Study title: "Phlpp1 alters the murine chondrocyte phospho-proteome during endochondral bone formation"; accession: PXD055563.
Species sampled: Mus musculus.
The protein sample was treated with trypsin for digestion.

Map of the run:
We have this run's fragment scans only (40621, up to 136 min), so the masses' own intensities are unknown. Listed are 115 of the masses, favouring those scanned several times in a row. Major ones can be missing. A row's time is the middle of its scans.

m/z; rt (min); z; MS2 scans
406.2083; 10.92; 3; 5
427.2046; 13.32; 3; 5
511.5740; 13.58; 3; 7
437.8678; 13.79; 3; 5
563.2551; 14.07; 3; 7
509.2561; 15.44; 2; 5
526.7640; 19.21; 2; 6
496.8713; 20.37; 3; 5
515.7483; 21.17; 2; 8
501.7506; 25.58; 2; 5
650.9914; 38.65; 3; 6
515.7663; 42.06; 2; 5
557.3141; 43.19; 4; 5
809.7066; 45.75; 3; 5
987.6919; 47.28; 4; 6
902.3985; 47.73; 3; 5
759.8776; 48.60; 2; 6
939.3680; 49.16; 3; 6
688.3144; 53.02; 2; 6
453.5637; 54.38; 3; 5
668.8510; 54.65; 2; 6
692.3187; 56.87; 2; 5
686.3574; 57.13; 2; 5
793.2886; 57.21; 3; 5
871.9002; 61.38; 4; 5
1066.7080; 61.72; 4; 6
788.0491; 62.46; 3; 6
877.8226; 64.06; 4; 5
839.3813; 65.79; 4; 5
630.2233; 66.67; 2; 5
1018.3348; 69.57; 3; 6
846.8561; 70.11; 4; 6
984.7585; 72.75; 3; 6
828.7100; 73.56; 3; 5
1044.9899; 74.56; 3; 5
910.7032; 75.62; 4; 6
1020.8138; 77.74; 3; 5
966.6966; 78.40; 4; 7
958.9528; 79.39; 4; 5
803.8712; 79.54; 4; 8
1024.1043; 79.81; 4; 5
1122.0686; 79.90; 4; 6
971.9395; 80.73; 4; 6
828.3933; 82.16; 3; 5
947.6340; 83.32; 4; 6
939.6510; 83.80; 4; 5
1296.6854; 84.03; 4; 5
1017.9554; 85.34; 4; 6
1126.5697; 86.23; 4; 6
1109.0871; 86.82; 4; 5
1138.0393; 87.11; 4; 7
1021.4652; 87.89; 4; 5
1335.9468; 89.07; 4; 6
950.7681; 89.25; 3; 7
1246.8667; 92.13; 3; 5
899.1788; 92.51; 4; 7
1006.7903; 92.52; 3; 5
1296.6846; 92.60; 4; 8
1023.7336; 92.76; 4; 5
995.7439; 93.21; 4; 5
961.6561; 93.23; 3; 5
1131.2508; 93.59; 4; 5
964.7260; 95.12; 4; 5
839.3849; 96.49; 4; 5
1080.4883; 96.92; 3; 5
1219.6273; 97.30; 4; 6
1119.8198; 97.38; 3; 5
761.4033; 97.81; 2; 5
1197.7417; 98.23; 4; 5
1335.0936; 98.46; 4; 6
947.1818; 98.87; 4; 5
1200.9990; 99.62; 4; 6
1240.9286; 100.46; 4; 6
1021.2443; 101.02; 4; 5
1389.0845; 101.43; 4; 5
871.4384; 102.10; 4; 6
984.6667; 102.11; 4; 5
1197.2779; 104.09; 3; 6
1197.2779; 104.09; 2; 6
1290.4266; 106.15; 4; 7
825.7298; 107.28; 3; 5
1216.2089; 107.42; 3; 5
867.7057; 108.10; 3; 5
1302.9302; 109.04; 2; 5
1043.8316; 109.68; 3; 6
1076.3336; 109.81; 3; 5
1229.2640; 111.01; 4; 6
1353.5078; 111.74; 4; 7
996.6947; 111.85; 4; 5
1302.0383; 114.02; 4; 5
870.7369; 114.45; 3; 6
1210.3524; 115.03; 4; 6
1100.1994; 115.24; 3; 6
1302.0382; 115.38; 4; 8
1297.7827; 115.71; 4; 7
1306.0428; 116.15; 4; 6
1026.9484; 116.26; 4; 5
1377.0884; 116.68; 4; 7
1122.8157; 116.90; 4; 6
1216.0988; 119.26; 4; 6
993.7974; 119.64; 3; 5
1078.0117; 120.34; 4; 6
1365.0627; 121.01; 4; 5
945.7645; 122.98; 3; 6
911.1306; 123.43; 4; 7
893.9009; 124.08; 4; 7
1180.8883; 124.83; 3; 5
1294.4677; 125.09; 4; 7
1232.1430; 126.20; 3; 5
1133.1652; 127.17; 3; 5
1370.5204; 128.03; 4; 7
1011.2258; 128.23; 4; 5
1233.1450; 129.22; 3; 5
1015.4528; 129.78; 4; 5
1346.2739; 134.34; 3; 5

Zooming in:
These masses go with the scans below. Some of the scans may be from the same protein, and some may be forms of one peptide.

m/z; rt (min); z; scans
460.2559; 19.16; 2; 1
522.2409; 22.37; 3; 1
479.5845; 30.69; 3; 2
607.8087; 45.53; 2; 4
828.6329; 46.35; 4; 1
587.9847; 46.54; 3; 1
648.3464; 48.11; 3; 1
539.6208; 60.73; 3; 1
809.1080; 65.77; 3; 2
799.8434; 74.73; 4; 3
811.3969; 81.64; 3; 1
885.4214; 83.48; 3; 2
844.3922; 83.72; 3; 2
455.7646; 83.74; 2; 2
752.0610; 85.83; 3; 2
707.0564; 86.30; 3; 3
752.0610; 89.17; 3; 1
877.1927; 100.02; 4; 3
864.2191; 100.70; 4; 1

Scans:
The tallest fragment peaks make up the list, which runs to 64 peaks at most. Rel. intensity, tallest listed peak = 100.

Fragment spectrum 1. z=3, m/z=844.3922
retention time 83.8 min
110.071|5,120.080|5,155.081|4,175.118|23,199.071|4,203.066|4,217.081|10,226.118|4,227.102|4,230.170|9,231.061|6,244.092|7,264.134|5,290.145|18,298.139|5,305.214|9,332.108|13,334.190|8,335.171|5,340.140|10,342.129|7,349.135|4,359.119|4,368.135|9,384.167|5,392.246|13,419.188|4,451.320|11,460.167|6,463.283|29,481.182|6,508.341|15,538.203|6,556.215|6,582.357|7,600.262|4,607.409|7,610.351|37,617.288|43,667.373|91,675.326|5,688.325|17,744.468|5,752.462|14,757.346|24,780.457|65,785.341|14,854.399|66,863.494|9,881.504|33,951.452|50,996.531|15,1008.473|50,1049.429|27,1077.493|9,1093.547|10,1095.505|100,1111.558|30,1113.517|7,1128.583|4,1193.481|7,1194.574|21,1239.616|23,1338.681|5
Putative IDs:
1. [+304.2071]-SAFGLTDDQVSGPPS[+79.9663]APTEDR (confidence 99%)
Protein: TFG protein (Tfg, Q9Z1A1)
Matched peaks: y1 at 175.118 | y2 at 290.145 | y3 at 419.188 | y5 at 617.288 | y6 at 688.325 | y9 at 1049.429 | y11 at 1193.481 | b1 at 392.246 | b2 at 463.283 | b3 at 610.351 | b4 at 667.373 | b5 at 780.457 | b6 at 881.504 | b7 at 996.531 | b8 at 1111.558 | b9 at 1239.616 | b10 at 1338.681 | y5-NH3 at 600.262 | y7-H3PO4 at 757.346 | y8-H3PO4 at 854.399 | y9-H3PO4 at 951.452 | y10-H3PO4 at 1008.473 | y11-H3PO4 at 1095.505 | y12-H3PO4 at 1194.574 | b6-H2O at 863.494 | b8-H2O at 1093.547 | a3 at 582.357 | a5 at 752.462 | GP internal at 155.081 | TD-H2O internal at 199.071 | DD-CO internal at 203.066 | TD internal at 217.081 | DD internal at 231.061 | DQ internal at 244.092 | TDD internal at 332.108 | DDQ internal at 359.119 | TDDQ internal at 460.167 | imm F at 120.080 | whole tag at 305.214

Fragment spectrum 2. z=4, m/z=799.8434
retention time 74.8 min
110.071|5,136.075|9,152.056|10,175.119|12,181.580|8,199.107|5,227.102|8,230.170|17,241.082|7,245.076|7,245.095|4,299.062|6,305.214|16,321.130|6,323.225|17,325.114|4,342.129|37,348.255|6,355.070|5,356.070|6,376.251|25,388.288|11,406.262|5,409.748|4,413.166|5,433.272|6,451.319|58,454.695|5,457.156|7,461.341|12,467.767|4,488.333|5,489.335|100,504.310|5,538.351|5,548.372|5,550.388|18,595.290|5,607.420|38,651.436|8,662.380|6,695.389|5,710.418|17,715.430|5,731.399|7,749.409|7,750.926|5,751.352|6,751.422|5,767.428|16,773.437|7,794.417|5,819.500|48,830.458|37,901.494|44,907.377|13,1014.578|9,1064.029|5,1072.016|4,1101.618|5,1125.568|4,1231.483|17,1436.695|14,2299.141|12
Putative IDs:
1. [+304.2071]-AQC[+57.0215]Y[+79.9663]M[+15.9949]DTEQFEEAVRDY[+79.9663]EK[+304.2071] (confidence 40%)
2. [+304.2071]-AQC[+57.0215]Y[+79.9663]M[+15.9949]DT[+79.9663]EQFEEAVRDYEK[+304.2071] (confidence 20%)
The fragments leave the site open.
Protein: DnaJ homolog subfamily C member 7 (Dnajc7, Q9QYI3), if the peptide is right
Matched peaks for the leading candidate: y1 at 451.319 | b1 at 376.251 | b2 at 504.310 | b4 at 907.377 | a1 at 348.255 | imm Y at 136.075 | whole tag at 305.214

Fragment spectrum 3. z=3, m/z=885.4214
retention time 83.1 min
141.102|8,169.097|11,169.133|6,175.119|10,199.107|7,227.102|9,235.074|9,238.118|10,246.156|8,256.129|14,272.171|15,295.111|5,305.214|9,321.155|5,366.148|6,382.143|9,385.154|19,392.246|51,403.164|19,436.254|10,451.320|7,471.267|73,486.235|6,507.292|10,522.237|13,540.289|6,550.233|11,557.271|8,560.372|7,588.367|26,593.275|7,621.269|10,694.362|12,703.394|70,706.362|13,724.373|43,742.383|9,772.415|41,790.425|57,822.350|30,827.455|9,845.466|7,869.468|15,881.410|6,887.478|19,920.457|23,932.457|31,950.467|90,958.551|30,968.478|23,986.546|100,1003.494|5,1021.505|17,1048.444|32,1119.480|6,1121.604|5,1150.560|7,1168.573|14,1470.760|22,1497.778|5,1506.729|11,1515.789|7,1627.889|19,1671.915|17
Putative IDs:
1. [+304.2071]-SPVDSPVPASM[+15.9949]FAPEPSS[+79.9663]PGAAR (confidence 98%)
Protein: GTP-binding protein 1 (Gtpbp1, O08582)
Matched peaks: y1 at 175.119 | y2 at 246.156 | y5 at 471.267 | y8 at 822.350 | y10 at 1048.444 | y11 at 1119.480 | b1 at 392.246 | b3 at 588.367 | b4 at 703.394 | b5 at 790.425 | b6 at 887.478 | b7 at 986.546 | y6-H3PO4 at 540.289 | y8-H3PO4 at 724.373 | y8-NH3 2+ at 403.164 | y10-H3PO4 at 950.467 | y11-H3PO4 at 1021.505 | y12-H3PO4 at 1168.573 | b5-H2O at 772.415 | b6-H2O at 869.468 | a3 at 560.372 | a7 at 958.551 | PA-CO internal at 141.102 | PA internal at 169.097 | PE-CO internal at 199.107 | PE internal at 227.102 | SM[+15.9949] internal at 235.074 | PAS-H2O internal at 238.118 | PAS internal at 256.129 | M[+15.9949]F internal at 295.111 | M[+15.9949]FA internal at 366.148 | SM[+15.9949]F internal at 382.143 | PASM[+15.9949]F internal at 550.233 | PASM[+15.9949]FA internal at 621.269 | whole tag at 305.214

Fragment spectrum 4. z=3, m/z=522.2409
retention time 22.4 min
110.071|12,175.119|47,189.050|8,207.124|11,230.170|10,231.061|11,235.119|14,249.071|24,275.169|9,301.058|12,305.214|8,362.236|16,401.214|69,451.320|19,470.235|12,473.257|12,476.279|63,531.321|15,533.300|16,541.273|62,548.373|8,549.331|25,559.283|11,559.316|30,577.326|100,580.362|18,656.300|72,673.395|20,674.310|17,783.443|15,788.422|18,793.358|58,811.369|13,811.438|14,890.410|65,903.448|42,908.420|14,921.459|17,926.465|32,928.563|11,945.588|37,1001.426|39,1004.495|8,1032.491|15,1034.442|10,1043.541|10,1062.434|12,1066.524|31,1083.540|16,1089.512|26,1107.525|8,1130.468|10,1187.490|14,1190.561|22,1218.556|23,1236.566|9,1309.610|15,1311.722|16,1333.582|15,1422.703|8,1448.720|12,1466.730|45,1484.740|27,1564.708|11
Putative IDs:
1. [+304.2071]-GNTPHDAS[+79.9663]PER (confidence 99%)
Protein: Treacle ribosome biogenesis factor 1 (Tcof1, F6R3V4)
Matched peaks: y1 at 175.119 | y3 at 401.214 | b1 at 362.236 | b2 at 476.279 | b3 at 577.326 | b5 at 811.438 | b6 at 926.465 | y4-H3PO4 at 470.235 | y5-H3PO4 at 541.273 | y6-H3PO4 at 656.300 | y7-H3PO4 at 793.358 | y8-H3PO4 at 890.410 | b3-H2O at 559.316 | b8-H3PO4 at 1066.524 | a3 at 549.331 | a5 at 783.443 | precursor at 1564.708 | PH-CO internal at 207.124 | PH internal at 235.119 | imm H at 110.071 | whole tag at 305.214

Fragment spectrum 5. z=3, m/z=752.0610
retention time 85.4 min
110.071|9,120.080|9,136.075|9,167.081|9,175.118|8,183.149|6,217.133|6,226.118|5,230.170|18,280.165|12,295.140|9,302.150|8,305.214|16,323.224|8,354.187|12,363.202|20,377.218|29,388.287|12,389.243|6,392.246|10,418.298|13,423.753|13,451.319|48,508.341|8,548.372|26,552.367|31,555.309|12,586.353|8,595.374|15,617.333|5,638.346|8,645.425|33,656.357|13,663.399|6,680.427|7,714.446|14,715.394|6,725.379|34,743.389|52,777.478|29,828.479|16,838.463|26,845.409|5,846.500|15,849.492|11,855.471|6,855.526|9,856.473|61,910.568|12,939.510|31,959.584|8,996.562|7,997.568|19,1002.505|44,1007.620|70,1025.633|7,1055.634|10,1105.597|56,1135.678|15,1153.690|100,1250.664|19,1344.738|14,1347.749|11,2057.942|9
Putative IDs:
1. [+304.2071]-SYTSLM[+15.9949]PPLS[+79.9663]PQTK[+304.2071] (confidence 99%)
Protein: Ras association (RalGDS/AF-6) and pleckstrin homology domains 1 (Raph1, F2Z3U3)
Matched peaks: y1 at 451.319 | y2 at 552.367 | y3 at 680.427 | y4 at 777.478 | y4 2+ at 389.243 | b1 at 392.246 | b2 at 555.309 | b3 at 656.357 | b4 at 743.389 | b5 at 856.473 | y3-NH3 at 663.399 | y5-H3PO4 at 846.500 | y5-H3PO4 2+ at 423.753 | y6-H3PO4 at 959.584 | y8-H3PO4 at 1153.690 | y8-H2O 2+ at 617.333 | b3-H2O at 638.346 | b4-H2O at 725.379 | b5-H2O at 838.463 | b6-CH4SO at 939.510 | a4 at 715.394 | a5 at 828.479 | PQ internal at 226.118 | imm Y at 136.075 | whole tag at 305.214

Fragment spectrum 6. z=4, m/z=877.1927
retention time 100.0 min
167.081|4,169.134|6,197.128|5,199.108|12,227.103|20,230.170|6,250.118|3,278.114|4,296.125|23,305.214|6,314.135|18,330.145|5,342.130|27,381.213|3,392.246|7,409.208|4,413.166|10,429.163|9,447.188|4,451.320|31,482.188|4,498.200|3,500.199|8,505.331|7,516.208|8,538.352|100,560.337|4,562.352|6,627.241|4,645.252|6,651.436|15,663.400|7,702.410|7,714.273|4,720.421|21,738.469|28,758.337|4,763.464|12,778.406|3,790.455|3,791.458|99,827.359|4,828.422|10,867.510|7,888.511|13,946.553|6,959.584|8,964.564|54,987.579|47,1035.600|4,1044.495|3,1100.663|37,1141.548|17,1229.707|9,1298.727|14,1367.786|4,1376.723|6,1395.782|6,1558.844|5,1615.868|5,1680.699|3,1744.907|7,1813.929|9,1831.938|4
Putative IDs:
1. [+304.2071]-SLGTGAPVIES[+79.9663]PYGESISPEDAPESISK[+304.2071] (confidence 99%)
Protein: Cleavage stimulation factor subunit 2 (Cstf2, Q8BIQ5)
Matched peaks: y1 at 451.320 | y2 at 538.352 | y3 at 651.436 | y4 at 738.469 | y5 at 867.510 | y6 at 964.564 | y7 at 1035.600 | y10 at 1376.723 | b1 at 392.246 | b2 at 505.331 | b3 at 562.352 | b4 at 663.400 | b5 at 720.421 | b6 at 791.458 | b7 at 888.511 | b8 at 987.579 | b9 at 1100.663 | b10 at 1229.707 | y6-H2O at 946.553 | b5-H2O at 702.410 | b11-H3PO4 at 1298.727 | b12-H3PO4 at 1395.782 | b13-H3PO4 at 1558.844 | b14-H3PO4 at 1615.868 | b15-H3PO4 at 1744.907 | b16-H3PO4 at 1831.938 | a6 at 763.464 | a8 at 959.584 | PV-CO internal at 169.134 | PV internal at 197.128 | PE-CO internal at 199.108 | PE internal at 227.103 | SPE-H2O internal at 296.125 | SPE internal at 314.135 | PED internal at 342.130 | PEDA internal at 413.166 | SPED internal at 429.163 | PYGE internal at 447.188 | whole tag at 305.214

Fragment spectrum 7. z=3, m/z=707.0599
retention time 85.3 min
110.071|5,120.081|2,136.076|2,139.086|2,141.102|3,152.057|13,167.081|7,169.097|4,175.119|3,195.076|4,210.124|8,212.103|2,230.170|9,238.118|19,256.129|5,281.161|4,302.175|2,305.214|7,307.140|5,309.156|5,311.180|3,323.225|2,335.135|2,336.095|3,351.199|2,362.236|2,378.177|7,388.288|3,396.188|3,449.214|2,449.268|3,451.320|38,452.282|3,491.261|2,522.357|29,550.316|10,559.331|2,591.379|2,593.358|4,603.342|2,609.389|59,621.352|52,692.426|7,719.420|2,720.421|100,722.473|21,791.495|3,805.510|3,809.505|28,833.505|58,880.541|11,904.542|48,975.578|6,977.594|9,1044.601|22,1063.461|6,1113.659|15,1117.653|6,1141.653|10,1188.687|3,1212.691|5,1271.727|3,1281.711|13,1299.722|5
Putative IDs:
1. [+304.2071]-GSTAVLAAS[+79.9663]PASLSAK[+304.2071] (confidence 99%)
Protein: CASP8-associated protein 2 (Casp8ap2, Q9WUF3)
Matched peaks: y1 at 451.320 | y2 at 522.357 | y3 at 609.389 | y4 at 722.473 | y5 at 809.505 | y6 at 880.541 | y7 at 977.594 | b1 at 362.236 | b2 at 449.268 | b3 at 550.316 | b4 at 621.352 | b5 at 720.421 | b6 at 833.505 | b7 at 904.542 | b8 at 975.578 | y3-H2O at 591.379 | y5-H2O at 791.495 | y9-H3PO4 at 1117.653 | y9-H3PO4 2+ at 559.331 | y10-H3PO4 at 1188.687 | b4-H2O at 603.342 | b9-H3PO4 at 1044.601 | b10-H3PO4 at 1141.653 | b11-H3PO4 at 1212.691 | b12-H3PO4 at 1299.722 | a4 at 593.358 | a5 at 692.426 | a6 at 805.510 | PA-CO internal at 141.102 | PA internal at 169.097 | PAS-H2O internal at 238.118 | PAS internal at 256.129 | AS[+79.9663]P internal at 336.095 | whole tag at 305.214

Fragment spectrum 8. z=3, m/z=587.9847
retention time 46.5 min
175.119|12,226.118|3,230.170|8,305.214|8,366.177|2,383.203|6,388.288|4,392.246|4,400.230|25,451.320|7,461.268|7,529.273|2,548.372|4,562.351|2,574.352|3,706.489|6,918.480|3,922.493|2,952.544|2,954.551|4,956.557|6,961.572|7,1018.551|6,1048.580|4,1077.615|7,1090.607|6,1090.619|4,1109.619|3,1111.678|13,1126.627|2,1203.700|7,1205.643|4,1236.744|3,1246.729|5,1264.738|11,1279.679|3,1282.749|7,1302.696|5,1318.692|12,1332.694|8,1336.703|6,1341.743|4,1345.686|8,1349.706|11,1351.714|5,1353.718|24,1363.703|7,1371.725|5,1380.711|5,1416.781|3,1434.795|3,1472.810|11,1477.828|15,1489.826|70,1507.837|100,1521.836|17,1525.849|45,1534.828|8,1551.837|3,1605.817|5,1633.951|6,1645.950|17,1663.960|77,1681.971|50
Putative IDs:
1. [+304.2071]-SS[+79.9663]LEK[+304.2071]EPQR (confidence 90%)
2. [+304.2071]-S[+79.9663]SLEK[+304.2071]EPQR (confidence 5%)
The fragments leave the site open.
Protein: Cullin-7 (Cul7, Q8VE73)
Matched peaks for the leading candidate: y1 at 175.119 | y3 at 400.230 | y4 at 529.273 | y5 at 961.572 | y6 at 1090.619 | y7 at 1203.700 | b1 at 392.246 | y3-NH3 at 383.203 | b2-H3PO4 at 461.268 | b3-H3PO4 at 574.352 | b6-H3PO4 at 1264.738 | b6-NH3 at 1345.686 | whole tag at 305.214

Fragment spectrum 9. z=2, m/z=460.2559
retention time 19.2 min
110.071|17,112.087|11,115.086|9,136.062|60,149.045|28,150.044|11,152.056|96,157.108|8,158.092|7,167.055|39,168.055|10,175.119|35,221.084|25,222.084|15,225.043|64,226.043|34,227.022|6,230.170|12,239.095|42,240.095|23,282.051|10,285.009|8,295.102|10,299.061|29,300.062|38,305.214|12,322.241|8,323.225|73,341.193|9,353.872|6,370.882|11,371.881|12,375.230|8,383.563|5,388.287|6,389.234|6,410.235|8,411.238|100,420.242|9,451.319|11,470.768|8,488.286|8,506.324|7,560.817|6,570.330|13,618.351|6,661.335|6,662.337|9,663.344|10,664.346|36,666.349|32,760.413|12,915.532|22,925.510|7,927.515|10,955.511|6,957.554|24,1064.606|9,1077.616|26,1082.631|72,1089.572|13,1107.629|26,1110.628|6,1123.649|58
Putative IDs: unassigned

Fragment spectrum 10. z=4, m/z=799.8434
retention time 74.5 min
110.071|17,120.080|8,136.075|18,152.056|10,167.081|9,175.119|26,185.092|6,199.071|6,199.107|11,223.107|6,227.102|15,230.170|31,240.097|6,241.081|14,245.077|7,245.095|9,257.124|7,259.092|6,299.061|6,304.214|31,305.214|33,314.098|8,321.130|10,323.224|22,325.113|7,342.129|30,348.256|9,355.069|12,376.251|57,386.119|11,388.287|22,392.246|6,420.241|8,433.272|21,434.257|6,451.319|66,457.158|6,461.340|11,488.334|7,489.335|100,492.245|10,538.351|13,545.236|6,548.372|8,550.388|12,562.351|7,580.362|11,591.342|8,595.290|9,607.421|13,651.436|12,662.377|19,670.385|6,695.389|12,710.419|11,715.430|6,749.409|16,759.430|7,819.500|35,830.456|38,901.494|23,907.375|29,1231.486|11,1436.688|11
Putative IDs:
1. [+304.2071]-AQC[+57.0215]Y[+79.9663]M[+15.9949]DT[+79.9663]EQFEEAVRDYEK[+304.2071] (confidence 30%)
2. [+304.2071]-AQC[+57.0215]Y[+79.9663]M[+15.9949]DTEQFEEAVRDY[+79.9663]EK[+304.2071] (confidence 25%)
3. [+304.2071]-AQC[+57.0215]YM[+15.9949]DT[+79.9663]EQFEEAVRDY[+79.9663]EK[+304.2071] (confidence 5%)
The fragments leave the site open.
Protein: DnaJ homolog subfamily C member 7 (Dnajc7, Q9QYI3), if the peptide is right
Matched peaks for the leading candidate: y1 at 451.319 | y2 at 580.362 | b1 at 376.251 | b4 at 907.375 | y2-H2O at 562.351 | a1 at 348.256 | imm F at 120.080 | imm Y at 136.075 | whole tag at 305.214

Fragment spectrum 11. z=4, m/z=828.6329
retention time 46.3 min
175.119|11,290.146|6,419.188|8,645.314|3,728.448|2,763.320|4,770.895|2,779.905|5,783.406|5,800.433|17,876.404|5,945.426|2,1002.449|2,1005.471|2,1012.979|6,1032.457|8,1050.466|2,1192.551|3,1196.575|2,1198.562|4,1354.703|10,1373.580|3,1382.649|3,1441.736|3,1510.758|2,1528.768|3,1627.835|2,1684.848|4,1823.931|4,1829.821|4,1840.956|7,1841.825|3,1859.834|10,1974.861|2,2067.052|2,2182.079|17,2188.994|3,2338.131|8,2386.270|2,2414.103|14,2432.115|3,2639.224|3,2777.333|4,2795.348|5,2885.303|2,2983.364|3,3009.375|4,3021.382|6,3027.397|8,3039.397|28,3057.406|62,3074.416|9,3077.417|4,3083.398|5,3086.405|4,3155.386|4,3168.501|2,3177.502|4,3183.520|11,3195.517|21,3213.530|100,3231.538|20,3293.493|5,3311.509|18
Putative IDs:
1. [+304.2071]-SHRDPQTLDSSVGRPEDSS[+79.9663]LTQDEDR (confidence 85%)
2. [+304.2071]-SHRDPQTLDSSVGRPEDS[+79.9663]SLTQDEDR (confidence 15%)
The fragments leave the site open.
Protein: Macrophage colony-stimulating factor 1 (Csf1, P07141)
Matched peaks for the leading candidate: y1 at 175.119 | y2 at 290.146 | y3 at 419.188 | y6 at 763.320 | y7 at 876.404 | b4 at 800.433 | b9 at 1354.703 | b10 at 1441.736 | b11 at 1528.768 | b12 at 1627.835 | b13 at 1684.848 | b14 at 1840.956 | b16 at 2067.052 | b17 at 2182.079 | y8-H3PO4 at 945.426 | y9-H3PO4 at 1032.457 | y12-H3PO4 at 1373.580 | y17-H3PO4 at 1859.834 | y18-H3PO4 at 1974.861 | y20-H3PO4 at 2188.994 | y22-H3PO4 at 2414.103 | b4-NH3 at 783.406 | b11-H2O at 1510.758 | b14-NH3 at 1823.931 | b19-H3PO4 at 2338.131 | b23-H3PO4 at 2795.348 | b25-H3PO4 at 3039.397 | precursor at 3311.509

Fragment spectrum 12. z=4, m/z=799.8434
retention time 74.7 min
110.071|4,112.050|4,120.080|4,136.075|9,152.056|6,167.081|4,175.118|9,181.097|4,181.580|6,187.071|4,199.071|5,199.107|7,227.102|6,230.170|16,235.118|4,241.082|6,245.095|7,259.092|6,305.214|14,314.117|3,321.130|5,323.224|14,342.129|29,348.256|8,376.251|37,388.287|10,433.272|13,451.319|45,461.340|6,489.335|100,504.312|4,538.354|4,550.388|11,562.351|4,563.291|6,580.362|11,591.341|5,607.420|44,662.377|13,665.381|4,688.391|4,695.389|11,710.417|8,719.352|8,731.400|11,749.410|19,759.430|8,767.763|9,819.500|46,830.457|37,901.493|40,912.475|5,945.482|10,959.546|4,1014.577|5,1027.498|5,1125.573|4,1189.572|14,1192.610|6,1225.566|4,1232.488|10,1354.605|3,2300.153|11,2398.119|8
Putative IDs:
1. [+304.2071]-AQC[+57.0215]Y[+79.9663]M[+15.9949]DT[+79.9663]EQFEEAVRDYEK[+304.2071] (confidence 25%)
2. [+304.2071]-AQC[+57.0215]Y[+79.9663]M[+15.9949]DTEQFEEAVRDY[+79.9663]EK[+304.2071] (confidence 20%)
3. [+304.2071]-AQC[+57.0215]YM[+15.9949]DT[+79.9663]EQFEEAVRDY[+79.9663]EK[+304.2071] (confidence 10%)
The fragments leave the site open.
Protein: DnaJ homolog subfamily C member 7 (Dnajc7, Q9QYI3), if the peptide is right
Matched peaks for the leading candidate: y1 at 451.319 | y2 at 580.362 | b1 at 376.251 | b2 at 504.312 | y2-H2O at 562.351 | a1 at 348.256 | imm F at 120.080 | imm Y at 136.075 | whole tag at 305.214

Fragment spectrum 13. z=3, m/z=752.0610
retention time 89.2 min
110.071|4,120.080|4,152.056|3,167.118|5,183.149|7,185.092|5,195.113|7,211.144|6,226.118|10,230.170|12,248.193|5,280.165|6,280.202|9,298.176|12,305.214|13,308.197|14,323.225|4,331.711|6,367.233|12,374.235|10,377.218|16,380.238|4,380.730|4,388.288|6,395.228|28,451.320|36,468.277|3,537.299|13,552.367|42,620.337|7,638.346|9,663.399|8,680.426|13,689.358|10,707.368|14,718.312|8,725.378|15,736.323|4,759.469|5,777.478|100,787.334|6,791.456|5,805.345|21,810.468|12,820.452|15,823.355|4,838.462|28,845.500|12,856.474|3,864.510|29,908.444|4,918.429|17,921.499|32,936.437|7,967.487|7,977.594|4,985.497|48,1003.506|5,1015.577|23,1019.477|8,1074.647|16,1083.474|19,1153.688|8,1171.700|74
Same precursor as scan 5, but 4 min later. A modification may sit on another residue here, which would move the fragments between the two sites. The peaks in common include that scan's y1, y2, y3 and y4.
Putative IDs:
1. [+304.2071]-S[+79.9663]YTSLM[+15.9949]PPLSPQTK[+304.2071] (confidence 98%)
Protein: Ras association (RalGDS/AF-6) and pleckstrin homology domains 1 (Raph1, F2Z3U3)
Matched peaks: y1 at 451.320 | y2 at 552.367 | y3 at 680.426 | y4 at 777.478 | y5 at 864.510 | y6 at 977.594 | y7 at 1074.647 | y8 at 1171.700 | b3 at 736.323 | b4 at 823.355 | b5 at 936.437 | b6 at 1083.474 | y3-NH3 at 663.399 | y3-H2O 2+ at 331.711 | y4-H2O at 759.469 | y4-H2O 2+ at 380.238 | y4-NH3 2+ at 380.730 | y8-H2O at 1153.688 | b2-H3PO4 at 537.299 | b3-H3PO4 at 638.346 | b3-H2O at 718.312 | b4-H3PO4 at 725.378 | b4-H2O at 805.345 | b5-H3PO4 at 838.462 | b5-H2O at 918.429 | b6-H3PO4 at 985.497 | b6-CH4SO at 1019.477 | a5 at 908.444 | PP-CO internal at 167.118 | PL-CO internal at 183.149 | SP internal at 185.092 | PP internal at 195.113 | PL internal at 211.144 | PQ internal at 226.118 | PLS-H2O internal at 280.165 | PLS internal at 298.176 | PPL internal at 308.197 | PPLS internal at 395.228 | PPLSPQ internal at 620.337 | whole tag at 305.214

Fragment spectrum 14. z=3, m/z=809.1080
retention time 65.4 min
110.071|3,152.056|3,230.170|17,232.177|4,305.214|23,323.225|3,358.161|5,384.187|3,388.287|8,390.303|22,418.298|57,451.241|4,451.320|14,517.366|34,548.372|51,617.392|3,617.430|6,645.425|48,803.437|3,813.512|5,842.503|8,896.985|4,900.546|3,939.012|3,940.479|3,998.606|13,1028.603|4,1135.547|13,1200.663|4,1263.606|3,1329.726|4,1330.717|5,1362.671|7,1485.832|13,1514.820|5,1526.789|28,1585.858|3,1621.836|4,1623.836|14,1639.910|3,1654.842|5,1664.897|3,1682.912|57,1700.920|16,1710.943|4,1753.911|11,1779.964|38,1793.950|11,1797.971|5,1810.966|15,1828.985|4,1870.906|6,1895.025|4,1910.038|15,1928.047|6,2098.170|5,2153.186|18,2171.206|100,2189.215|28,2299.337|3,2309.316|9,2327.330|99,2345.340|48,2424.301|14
Putative IDs:
1. [+304.2071]-IVQPASGAVSDRPGAS[+79.9663]PK[+304.2071] (confidence 99%)
Protein: Nuclear pore complex protein Nup160 (Nup160, Q9Z0W3)
Matched peaks: y1 at 451.320 | y2 at 548.372 | y6 at 940.479 | b1 at 418.298 | b2 at 517.366 | b3 at 645.425 | b5 at 813.512 | b6 at 900.546 | b8 at 1028.603 | b11 at 1329.726 | b12 at 1485.832 | b14 at 1639.910 | b15 at 1710.943 | y3-H3PO4 at 617.392 | y6-H3PO4 at 842.503 | y7-H3PO4 at 998.606 | y9-H3PO4 at 1200.663 | y13-H3PO4 at 1514.820 | y14-H3PO4 at 1585.858 | y15-H3PO4 at 1682.912 | y16-H3PO4 at 1810.966 | y17-H3PO4 at 1910.038 | b16-H3PO4 at 1779.964 | b17-H3PO4 2+ at 939.012 | a1 at 390.303 | a3 at 617.430 | precursor-NH3 3+ at 803.437 | QPAS internal at 384.187 | whole tag at 305.214

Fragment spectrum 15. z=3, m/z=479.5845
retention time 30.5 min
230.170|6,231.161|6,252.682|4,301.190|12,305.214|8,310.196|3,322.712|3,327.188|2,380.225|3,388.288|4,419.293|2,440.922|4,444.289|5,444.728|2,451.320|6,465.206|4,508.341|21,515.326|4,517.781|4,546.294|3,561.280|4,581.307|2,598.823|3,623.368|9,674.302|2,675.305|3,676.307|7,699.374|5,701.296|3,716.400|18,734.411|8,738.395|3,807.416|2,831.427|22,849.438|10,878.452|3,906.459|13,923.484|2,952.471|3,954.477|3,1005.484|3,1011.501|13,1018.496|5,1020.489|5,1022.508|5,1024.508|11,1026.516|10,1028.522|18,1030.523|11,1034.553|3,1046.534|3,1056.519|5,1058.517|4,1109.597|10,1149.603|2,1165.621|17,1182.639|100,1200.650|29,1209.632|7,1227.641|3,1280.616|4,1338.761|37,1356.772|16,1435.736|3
Putative IDs:
1. [+304.2071]-RAS[+79.9663]DDGK[+304.2071] (confidence 99%)
Protein: RAF proto-oncogene serine/threonine-protein kinase (Raf1, Q99N57)
Matched peaks: y1 at 451.320 | y2 at 508.341 | y3 at 623.368 | y4 at 738.395 | b1 2+ at 231.161 | b5 2+ at 465.206 | y5-H3PO4 at 807.416 | y6-H3PO4 at 878.452 | b2-NH3 at 515.326 | b3-H3PO4 2+ at 301.190 | b4-H3PO4 at 716.400 | b5-H3PO4 at 831.427 | b6-H3PO4 2+ at 444.728 | whole tag at 305.214

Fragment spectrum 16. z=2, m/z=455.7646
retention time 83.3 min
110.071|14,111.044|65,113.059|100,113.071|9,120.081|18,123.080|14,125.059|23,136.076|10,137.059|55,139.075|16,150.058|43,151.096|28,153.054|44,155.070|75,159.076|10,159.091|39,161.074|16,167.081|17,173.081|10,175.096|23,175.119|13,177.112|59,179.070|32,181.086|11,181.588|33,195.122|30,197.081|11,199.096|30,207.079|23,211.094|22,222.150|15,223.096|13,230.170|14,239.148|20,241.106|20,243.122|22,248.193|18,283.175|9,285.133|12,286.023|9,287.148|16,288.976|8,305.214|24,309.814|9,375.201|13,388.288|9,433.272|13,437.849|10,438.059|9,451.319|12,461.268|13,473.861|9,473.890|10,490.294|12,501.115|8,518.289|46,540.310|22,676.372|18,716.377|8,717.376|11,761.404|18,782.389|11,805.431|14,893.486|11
Putative IDs: no reliable match

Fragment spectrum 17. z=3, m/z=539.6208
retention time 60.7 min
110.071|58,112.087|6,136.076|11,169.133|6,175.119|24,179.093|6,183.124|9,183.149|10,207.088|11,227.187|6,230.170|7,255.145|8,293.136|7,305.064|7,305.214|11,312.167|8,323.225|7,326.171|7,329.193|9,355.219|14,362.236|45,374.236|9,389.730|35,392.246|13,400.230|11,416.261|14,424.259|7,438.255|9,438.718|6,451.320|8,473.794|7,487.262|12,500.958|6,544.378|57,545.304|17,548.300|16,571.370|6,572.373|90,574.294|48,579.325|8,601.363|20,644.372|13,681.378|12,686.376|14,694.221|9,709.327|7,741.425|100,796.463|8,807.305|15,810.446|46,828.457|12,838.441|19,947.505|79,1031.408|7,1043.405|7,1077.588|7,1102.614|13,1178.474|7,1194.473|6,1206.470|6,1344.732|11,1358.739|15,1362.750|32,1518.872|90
Putative IDs:
1. [+304.2071]-GPIHS[+79.9663]PVELQR (confidence 99%)
Protein: Nuclear factor interleukin-3-regulated protein (Nfil3, O08750)
Matched peaks: y1 at 175.119 | y3 at 416.261 | y4 at 545.304 | y5 at 644.372 | y6 at 741.425 | b1 at 362.236 | b3 at 572.373 | b4 2+ at 355.219 | b5 2+ at 438.718 | y7-H3PO4 at 810.446 | y8-H3PO4 at 947.505 | y10-H3PO4 2+ at 579.325 | b5-H3PO4 2+ at 389.730 | b6-H3PO4 2+ at 438.255 | a3 at 544.378 | HS[+79.9663] internal at 305.064 | PVE internal at 326.171 | imm H at 110.071 | imm R-NH3 at 112.087 | whole tag at 305.214

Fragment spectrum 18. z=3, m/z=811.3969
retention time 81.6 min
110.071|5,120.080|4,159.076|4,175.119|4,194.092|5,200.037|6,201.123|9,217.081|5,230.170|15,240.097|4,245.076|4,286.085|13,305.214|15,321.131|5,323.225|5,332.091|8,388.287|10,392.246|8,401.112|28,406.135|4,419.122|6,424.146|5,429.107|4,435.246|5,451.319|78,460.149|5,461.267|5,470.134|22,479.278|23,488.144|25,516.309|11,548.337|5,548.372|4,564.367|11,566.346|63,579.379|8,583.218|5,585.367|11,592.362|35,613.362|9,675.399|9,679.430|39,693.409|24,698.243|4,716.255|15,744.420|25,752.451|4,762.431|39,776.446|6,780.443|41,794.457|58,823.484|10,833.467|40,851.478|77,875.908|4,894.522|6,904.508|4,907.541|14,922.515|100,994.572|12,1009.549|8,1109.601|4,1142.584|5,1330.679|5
Putative IDs:
1. [+304.2071]-SSITSAASS[+79.9663]M[+15.9949]DSLDIDK[+304.2071] (confidence 95%)
Protein: Ras association (RalGDS/AF-6) and pleckstrin homology domains 1 (Raph1, F2Z3U3)
Matched peaks: y1 at 451.319 | y2 at 566.346 | y3 at 679.430 | y4 at 794.457 | y5 at 907.541 | y6 at 994.572 | y7 at 1109.601 | b1 at 392.246 | b2 at 479.278 | b3 at 592.362 | b4 at 693.409 | b5 at 780.443 | b6 at 851.478 | b7 at 922.515 | b8 at 1009.549 | y2-H2O at 548.337 | y4-H2O at 776.446 | b2-H2O at 461.267 | b4-H2O at 675.399 | b5-H2O at 762.431 | b6-H2O at 833.467 | b7-H2O at 904.508 | a3 at 564.367 | a5 at 752.451 | a6 at 823.484 | a7 at 894.522 | SA internal at 159.076 | SI internal at 201.123 | whole tag at 305.214

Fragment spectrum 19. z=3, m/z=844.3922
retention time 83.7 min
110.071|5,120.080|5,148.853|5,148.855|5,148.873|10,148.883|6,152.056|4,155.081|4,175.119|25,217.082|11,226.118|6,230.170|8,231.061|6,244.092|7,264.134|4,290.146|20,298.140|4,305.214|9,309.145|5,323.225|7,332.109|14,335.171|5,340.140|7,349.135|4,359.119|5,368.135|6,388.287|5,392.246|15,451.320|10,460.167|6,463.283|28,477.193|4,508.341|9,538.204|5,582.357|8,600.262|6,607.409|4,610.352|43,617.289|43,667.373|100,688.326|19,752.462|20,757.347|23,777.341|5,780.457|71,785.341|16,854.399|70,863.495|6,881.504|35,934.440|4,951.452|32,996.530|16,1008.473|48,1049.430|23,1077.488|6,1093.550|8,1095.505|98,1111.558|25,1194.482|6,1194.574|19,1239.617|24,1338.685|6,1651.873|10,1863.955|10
Same precursor as scan 1 and at about the same time. The peaks in common include scan 1's b8, b9, b10, y1, y2, y5, y6 and y9.
Putative IDs:
1. [+304.2071]-SAFGLTDDQVSGPPS[+79.9663]APTEDR (confidence 99%)
Protein: TFG protein (Tfg, Q9Z1A1)
Matched peaks: y1 at 175.119 | y2 at 290.146 | y5 at 617.289 | y5 2+ at 309.145 | y6 at 688.326 | y9 at 1049.430 | b1 at 392.246 | b2 at 463.283 | b3 at 610.352 | b4 at 667.373 | b5 at 780.457 | b6 at 881.504 | b7 at 996.530 | b8 at 1111.558 | b9 at 1239.617 | b10 at 1338.685 | y5-NH3 at 600.262 | y7-H3PO4 at 757.347 | y8-H3PO4 at 854.399 | y9-H3PO4 at 951.452 | y10-H3PO4 at 1008.473 | y11-H3PO4 at 1095.505 | y12-H3PO4 at 1194.574 | b6-H2O at 863.495 | b8-H2O at 1093.550 | a3 at 582.357 | a5 at 752.462 | GP internal at 155.081 | TD internal at 217.082 | DD internal at 231.061 | DQ internal at 244.092 | TDD internal at 332.109 | DDQ internal at 359.119 | TDDQ internal at 460.167 | imm F at 120.080 | whole tag at 305.214

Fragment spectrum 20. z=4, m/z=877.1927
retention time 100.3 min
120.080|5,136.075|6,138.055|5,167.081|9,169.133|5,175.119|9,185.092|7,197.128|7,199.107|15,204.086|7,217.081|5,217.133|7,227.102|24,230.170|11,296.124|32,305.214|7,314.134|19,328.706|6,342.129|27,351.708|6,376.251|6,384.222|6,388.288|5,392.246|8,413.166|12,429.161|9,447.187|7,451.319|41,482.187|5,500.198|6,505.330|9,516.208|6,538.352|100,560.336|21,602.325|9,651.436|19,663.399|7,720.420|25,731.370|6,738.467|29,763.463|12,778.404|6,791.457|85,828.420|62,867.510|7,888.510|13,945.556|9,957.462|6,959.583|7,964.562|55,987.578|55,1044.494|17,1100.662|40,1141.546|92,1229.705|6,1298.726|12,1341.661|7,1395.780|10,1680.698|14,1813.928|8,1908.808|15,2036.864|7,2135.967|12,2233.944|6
The same precursor as scan 6 and at about the same time. Shared peaks include that scan's b9, b10, y1, y2, y3, y4, y5 and y6.
Putative IDs:
1. [+304.2071]-SLGTGAPVIES[+79.9663]PYGESISPEDAPESISK[+304.2071] (confidence 60%)
2. [+304.2071]-SLGTGAPVIESPYGESIS[+79.9663]PEDAPESISK[+304.2071] (confidence 25%)
3. [+304.2071]-SLGTGAPVIESPYGES[+79.9663]ISPEDAPESISK[+304.2071] (confidence 5%)
The fragments leave the site open.
Protein: Cleavage stimulation factor subunit 2 (Cstf2, Q8BIQ5)
Matched peaks for the leading candidate: y1 at 451.319 | y2 at 538.352 | y3 at 651.436 | y4 at 738.467 | y5 at 867.510 | y6 at 964.562 | b1 at 392.246 | b2 at 505.330 | b4 at 663.399 | b5 at 720.420 | b6 at 791.457 | b7 at 888.510 | b8 at 987.578 | b9 at 1100.662 | b10 at 1229.705 | b11-H3PO4 at 1298.726 | b12-H3PO4 at 1395.780 | a6 at 763.463 | a8 at 959.583 | SP-H2O internal at 167.081 | PV-CO internal at 169.133 | SP internal at 185.092 | PV internal at 197.128 | PE-CO internal at 199.107 | ES internal at 217.081 | PE internal at 227.102 | SPE-H2O internal at 296.124 | SPE internal at 314.134 | PED internal at 342.129 | PEDA internal at 413.166 | SPED internal at 429.161 | PYGE internal at 447.187 | imm Y at 136.075 | whole tag at 305.214

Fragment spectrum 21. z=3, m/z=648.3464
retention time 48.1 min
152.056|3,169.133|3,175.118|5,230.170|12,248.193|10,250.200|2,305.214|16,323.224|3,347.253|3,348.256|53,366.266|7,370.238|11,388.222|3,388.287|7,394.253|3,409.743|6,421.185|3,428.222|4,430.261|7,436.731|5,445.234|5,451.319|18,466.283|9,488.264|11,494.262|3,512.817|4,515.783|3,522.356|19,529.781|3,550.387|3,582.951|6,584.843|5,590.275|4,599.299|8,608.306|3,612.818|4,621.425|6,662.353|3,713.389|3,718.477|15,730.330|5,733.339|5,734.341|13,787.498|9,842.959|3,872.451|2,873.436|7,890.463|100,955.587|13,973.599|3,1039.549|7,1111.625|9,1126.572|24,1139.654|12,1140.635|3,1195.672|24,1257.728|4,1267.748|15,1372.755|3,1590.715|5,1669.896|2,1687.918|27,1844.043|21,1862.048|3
Putative IDs: not identified

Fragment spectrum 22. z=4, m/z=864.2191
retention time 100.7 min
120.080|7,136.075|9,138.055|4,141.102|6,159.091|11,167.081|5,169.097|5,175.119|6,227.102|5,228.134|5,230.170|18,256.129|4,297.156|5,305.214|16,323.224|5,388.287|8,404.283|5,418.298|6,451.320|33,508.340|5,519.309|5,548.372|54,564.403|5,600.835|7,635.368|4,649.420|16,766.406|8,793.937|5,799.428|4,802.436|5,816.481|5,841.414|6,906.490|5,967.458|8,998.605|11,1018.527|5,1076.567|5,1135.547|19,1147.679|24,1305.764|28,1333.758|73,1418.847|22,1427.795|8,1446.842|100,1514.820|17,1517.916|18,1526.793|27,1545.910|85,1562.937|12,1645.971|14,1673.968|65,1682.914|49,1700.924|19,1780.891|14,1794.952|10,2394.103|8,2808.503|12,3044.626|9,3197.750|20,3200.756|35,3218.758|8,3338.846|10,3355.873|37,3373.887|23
Against scan 14, the neutral mass is about 1028.55 Da heavier. Recurring here: scan 14's b1, y1 and y2. Shifted by that mass: scan 14's b2 to 1545.910 (b10 here), b3 to 1673.968 (b11 here).
Putative IDs:
1. [+304.2071]-LIRPEYAWIVQPASGAVSDRPGAS[+79.9663]PK[+304.2071] (confidence 85%)
Protein: Nuclear pore complex protein Nup160 (Nup160, Q9Z0W3)
Matched peaks: y1 at 451.320 | y2 at 548.372 | y15 at 1780.891 | b1 at 418.298 | b7 at 1147.679 | b8 at 1333.758 | b9 at 1446.842 | b10 at 1545.910 | b11 at 1673.968 | y7-H3PO4 at 998.605 | y9-H3PO4 2+ at 600.835 | y12-H3PO4 at 1427.795 | y13-H3PO4 at 1514.820 | y15-H3PO4 at 1682.914 | b24-H3PO4 at 2808.503 | a8 at 1305.764 | a9 at 1418.847 | a10 at 1517.916 | a11 at 1645.971 | PA-CO internal at 141.102 | PA internal at 169.097 | PE internal at 227.102 | VQ internal at 228.134 | PAS internal at 256.129 | QPA internal at 297.156 | imm Y at 136.075 | imm W at 159.091 | whole tag at 305.214

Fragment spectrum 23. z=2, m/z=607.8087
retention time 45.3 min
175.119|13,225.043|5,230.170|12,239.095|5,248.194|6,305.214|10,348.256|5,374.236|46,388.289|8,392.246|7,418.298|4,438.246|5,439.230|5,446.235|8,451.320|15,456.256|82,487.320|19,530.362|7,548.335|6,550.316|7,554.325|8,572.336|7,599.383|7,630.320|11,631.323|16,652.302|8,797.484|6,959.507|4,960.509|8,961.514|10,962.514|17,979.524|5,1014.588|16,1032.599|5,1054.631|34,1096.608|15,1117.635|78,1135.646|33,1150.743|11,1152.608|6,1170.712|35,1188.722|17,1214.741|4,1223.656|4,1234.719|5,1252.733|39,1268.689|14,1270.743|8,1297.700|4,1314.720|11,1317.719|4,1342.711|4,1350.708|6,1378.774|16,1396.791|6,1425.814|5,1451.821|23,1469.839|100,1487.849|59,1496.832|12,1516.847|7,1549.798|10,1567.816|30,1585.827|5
Putative IDs:
1. [+304.2071]-S[+79.9663]LSSPPSR (confidence 40%)
2. [+304.2071]-SLSS[+79.9663]PPSR (confidence 10%)
The fragments leave the site open.
Protein: Nuclear factor 1 (Nfib, Q3UFE1), if the peptide is right
Matched peaks for the leading candidate: y1 at 175.119 | y4 at 456.256 | y6 at 630.320 | y4-H2O at 438.246 | y4-NH3 at 439.230 | b2-H3PO4 at 487.320 | whole tag at 305.214

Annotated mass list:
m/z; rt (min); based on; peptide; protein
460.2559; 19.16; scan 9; no label; -
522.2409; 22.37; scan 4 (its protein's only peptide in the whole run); [+304.2071]-GNTPHDAS[+79.9663]PER; Tcof1 (rests on one peptide)
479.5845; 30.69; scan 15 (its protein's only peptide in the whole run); [+304.2071]-RAS[+79.9663]DDGK[+304.2071]; Raf1 (rests on one peptide)
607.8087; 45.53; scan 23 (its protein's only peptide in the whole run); [+304.2071]-S[+79.9663]LSSPPSR (only a guess); Nfib, if the peptide is right (rests on one peptide)
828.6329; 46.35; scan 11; [+304.2071]-SHRDPQTLDSSVGRPEDSS[+79.9663]LTQDEDR (site uncertain); Csf1
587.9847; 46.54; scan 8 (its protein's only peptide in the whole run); [+304.2071]-SS[+79.9663]LEK[+304.2071]EPQR (site uncertain); Cul7 (rests on one peptide)
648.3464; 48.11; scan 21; no label; -
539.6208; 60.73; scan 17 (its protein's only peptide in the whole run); [+304.2071]-GPIHS[+79.9663]PVELQR; Nfil3 (rests on one peptide)
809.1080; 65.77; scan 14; [+304.2071]-IVQPASGAVSDRPGAS[+79.9663]PK[+304.2071]; Nup160
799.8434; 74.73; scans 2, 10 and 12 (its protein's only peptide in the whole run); [+304.2071]-AQC[+57.0215]Y[+79.9663]M[+15.9949]DTEQFEEAVRDY[+79.9663]EK[+304.2071] (only a guess); Dnajc7, if the peptide is right (rests on one peptide)
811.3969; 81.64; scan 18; [+304.2071]-SSITSAASS[+79.9663]M[+15.9949]DSLDIDK[+304.2071]; Raph1
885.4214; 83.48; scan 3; [+304.2071]-SPVDSPVPASM[+15.9949]FAPEPSS[+79.9663]PGAAR; Gtpbp1
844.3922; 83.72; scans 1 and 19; [+304.2071]-SAFGLTDDQVSGPPS[+79.9663]APTEDR; Tfg
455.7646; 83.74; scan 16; no label; -
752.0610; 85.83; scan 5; [+304.2071]-SYTSLM[+15.9949]PPLS[+79.9663]PQTK[+304.2071]; Raph1
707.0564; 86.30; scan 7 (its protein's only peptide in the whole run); [+304.2071]-GSTAVLAAS[+79.9663]PASLSAK[+304.2071]; Casp8ap2 (rests on one peptide)
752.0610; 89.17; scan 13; [+304.2071]-S[+79.9663]YTSLM[+15.9949]PPLSPQTK[+304.2071]; Raph1
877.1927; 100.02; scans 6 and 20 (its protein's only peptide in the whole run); [+304.2071]-SLGTGAPVIES[+79.9663]PYGESISPEDAPESISK[+304.2071]; Cstf2 (rests on one peptide)
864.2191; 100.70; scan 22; [+304.2071]-LIRPEYAWIVQPASGAVSDRPGAS[+79.9663]PK[+304.2071]; Nup160

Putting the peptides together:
- Scans 5, 13 and 18: 2 peptides of Ras association (RalGDS/AF-6) and pleckstrin homology domains 1 (Raph1, F2Z3U3). These scans cover residues 210-226 and 602-615 of its 1266 residues.
- Scans 14 and 22: 2 peptides of Nuclear pore complex protein Nup160 (Nup160, Q9Z0W3). These scans cover residues 1100-1125 of its 1402 residues.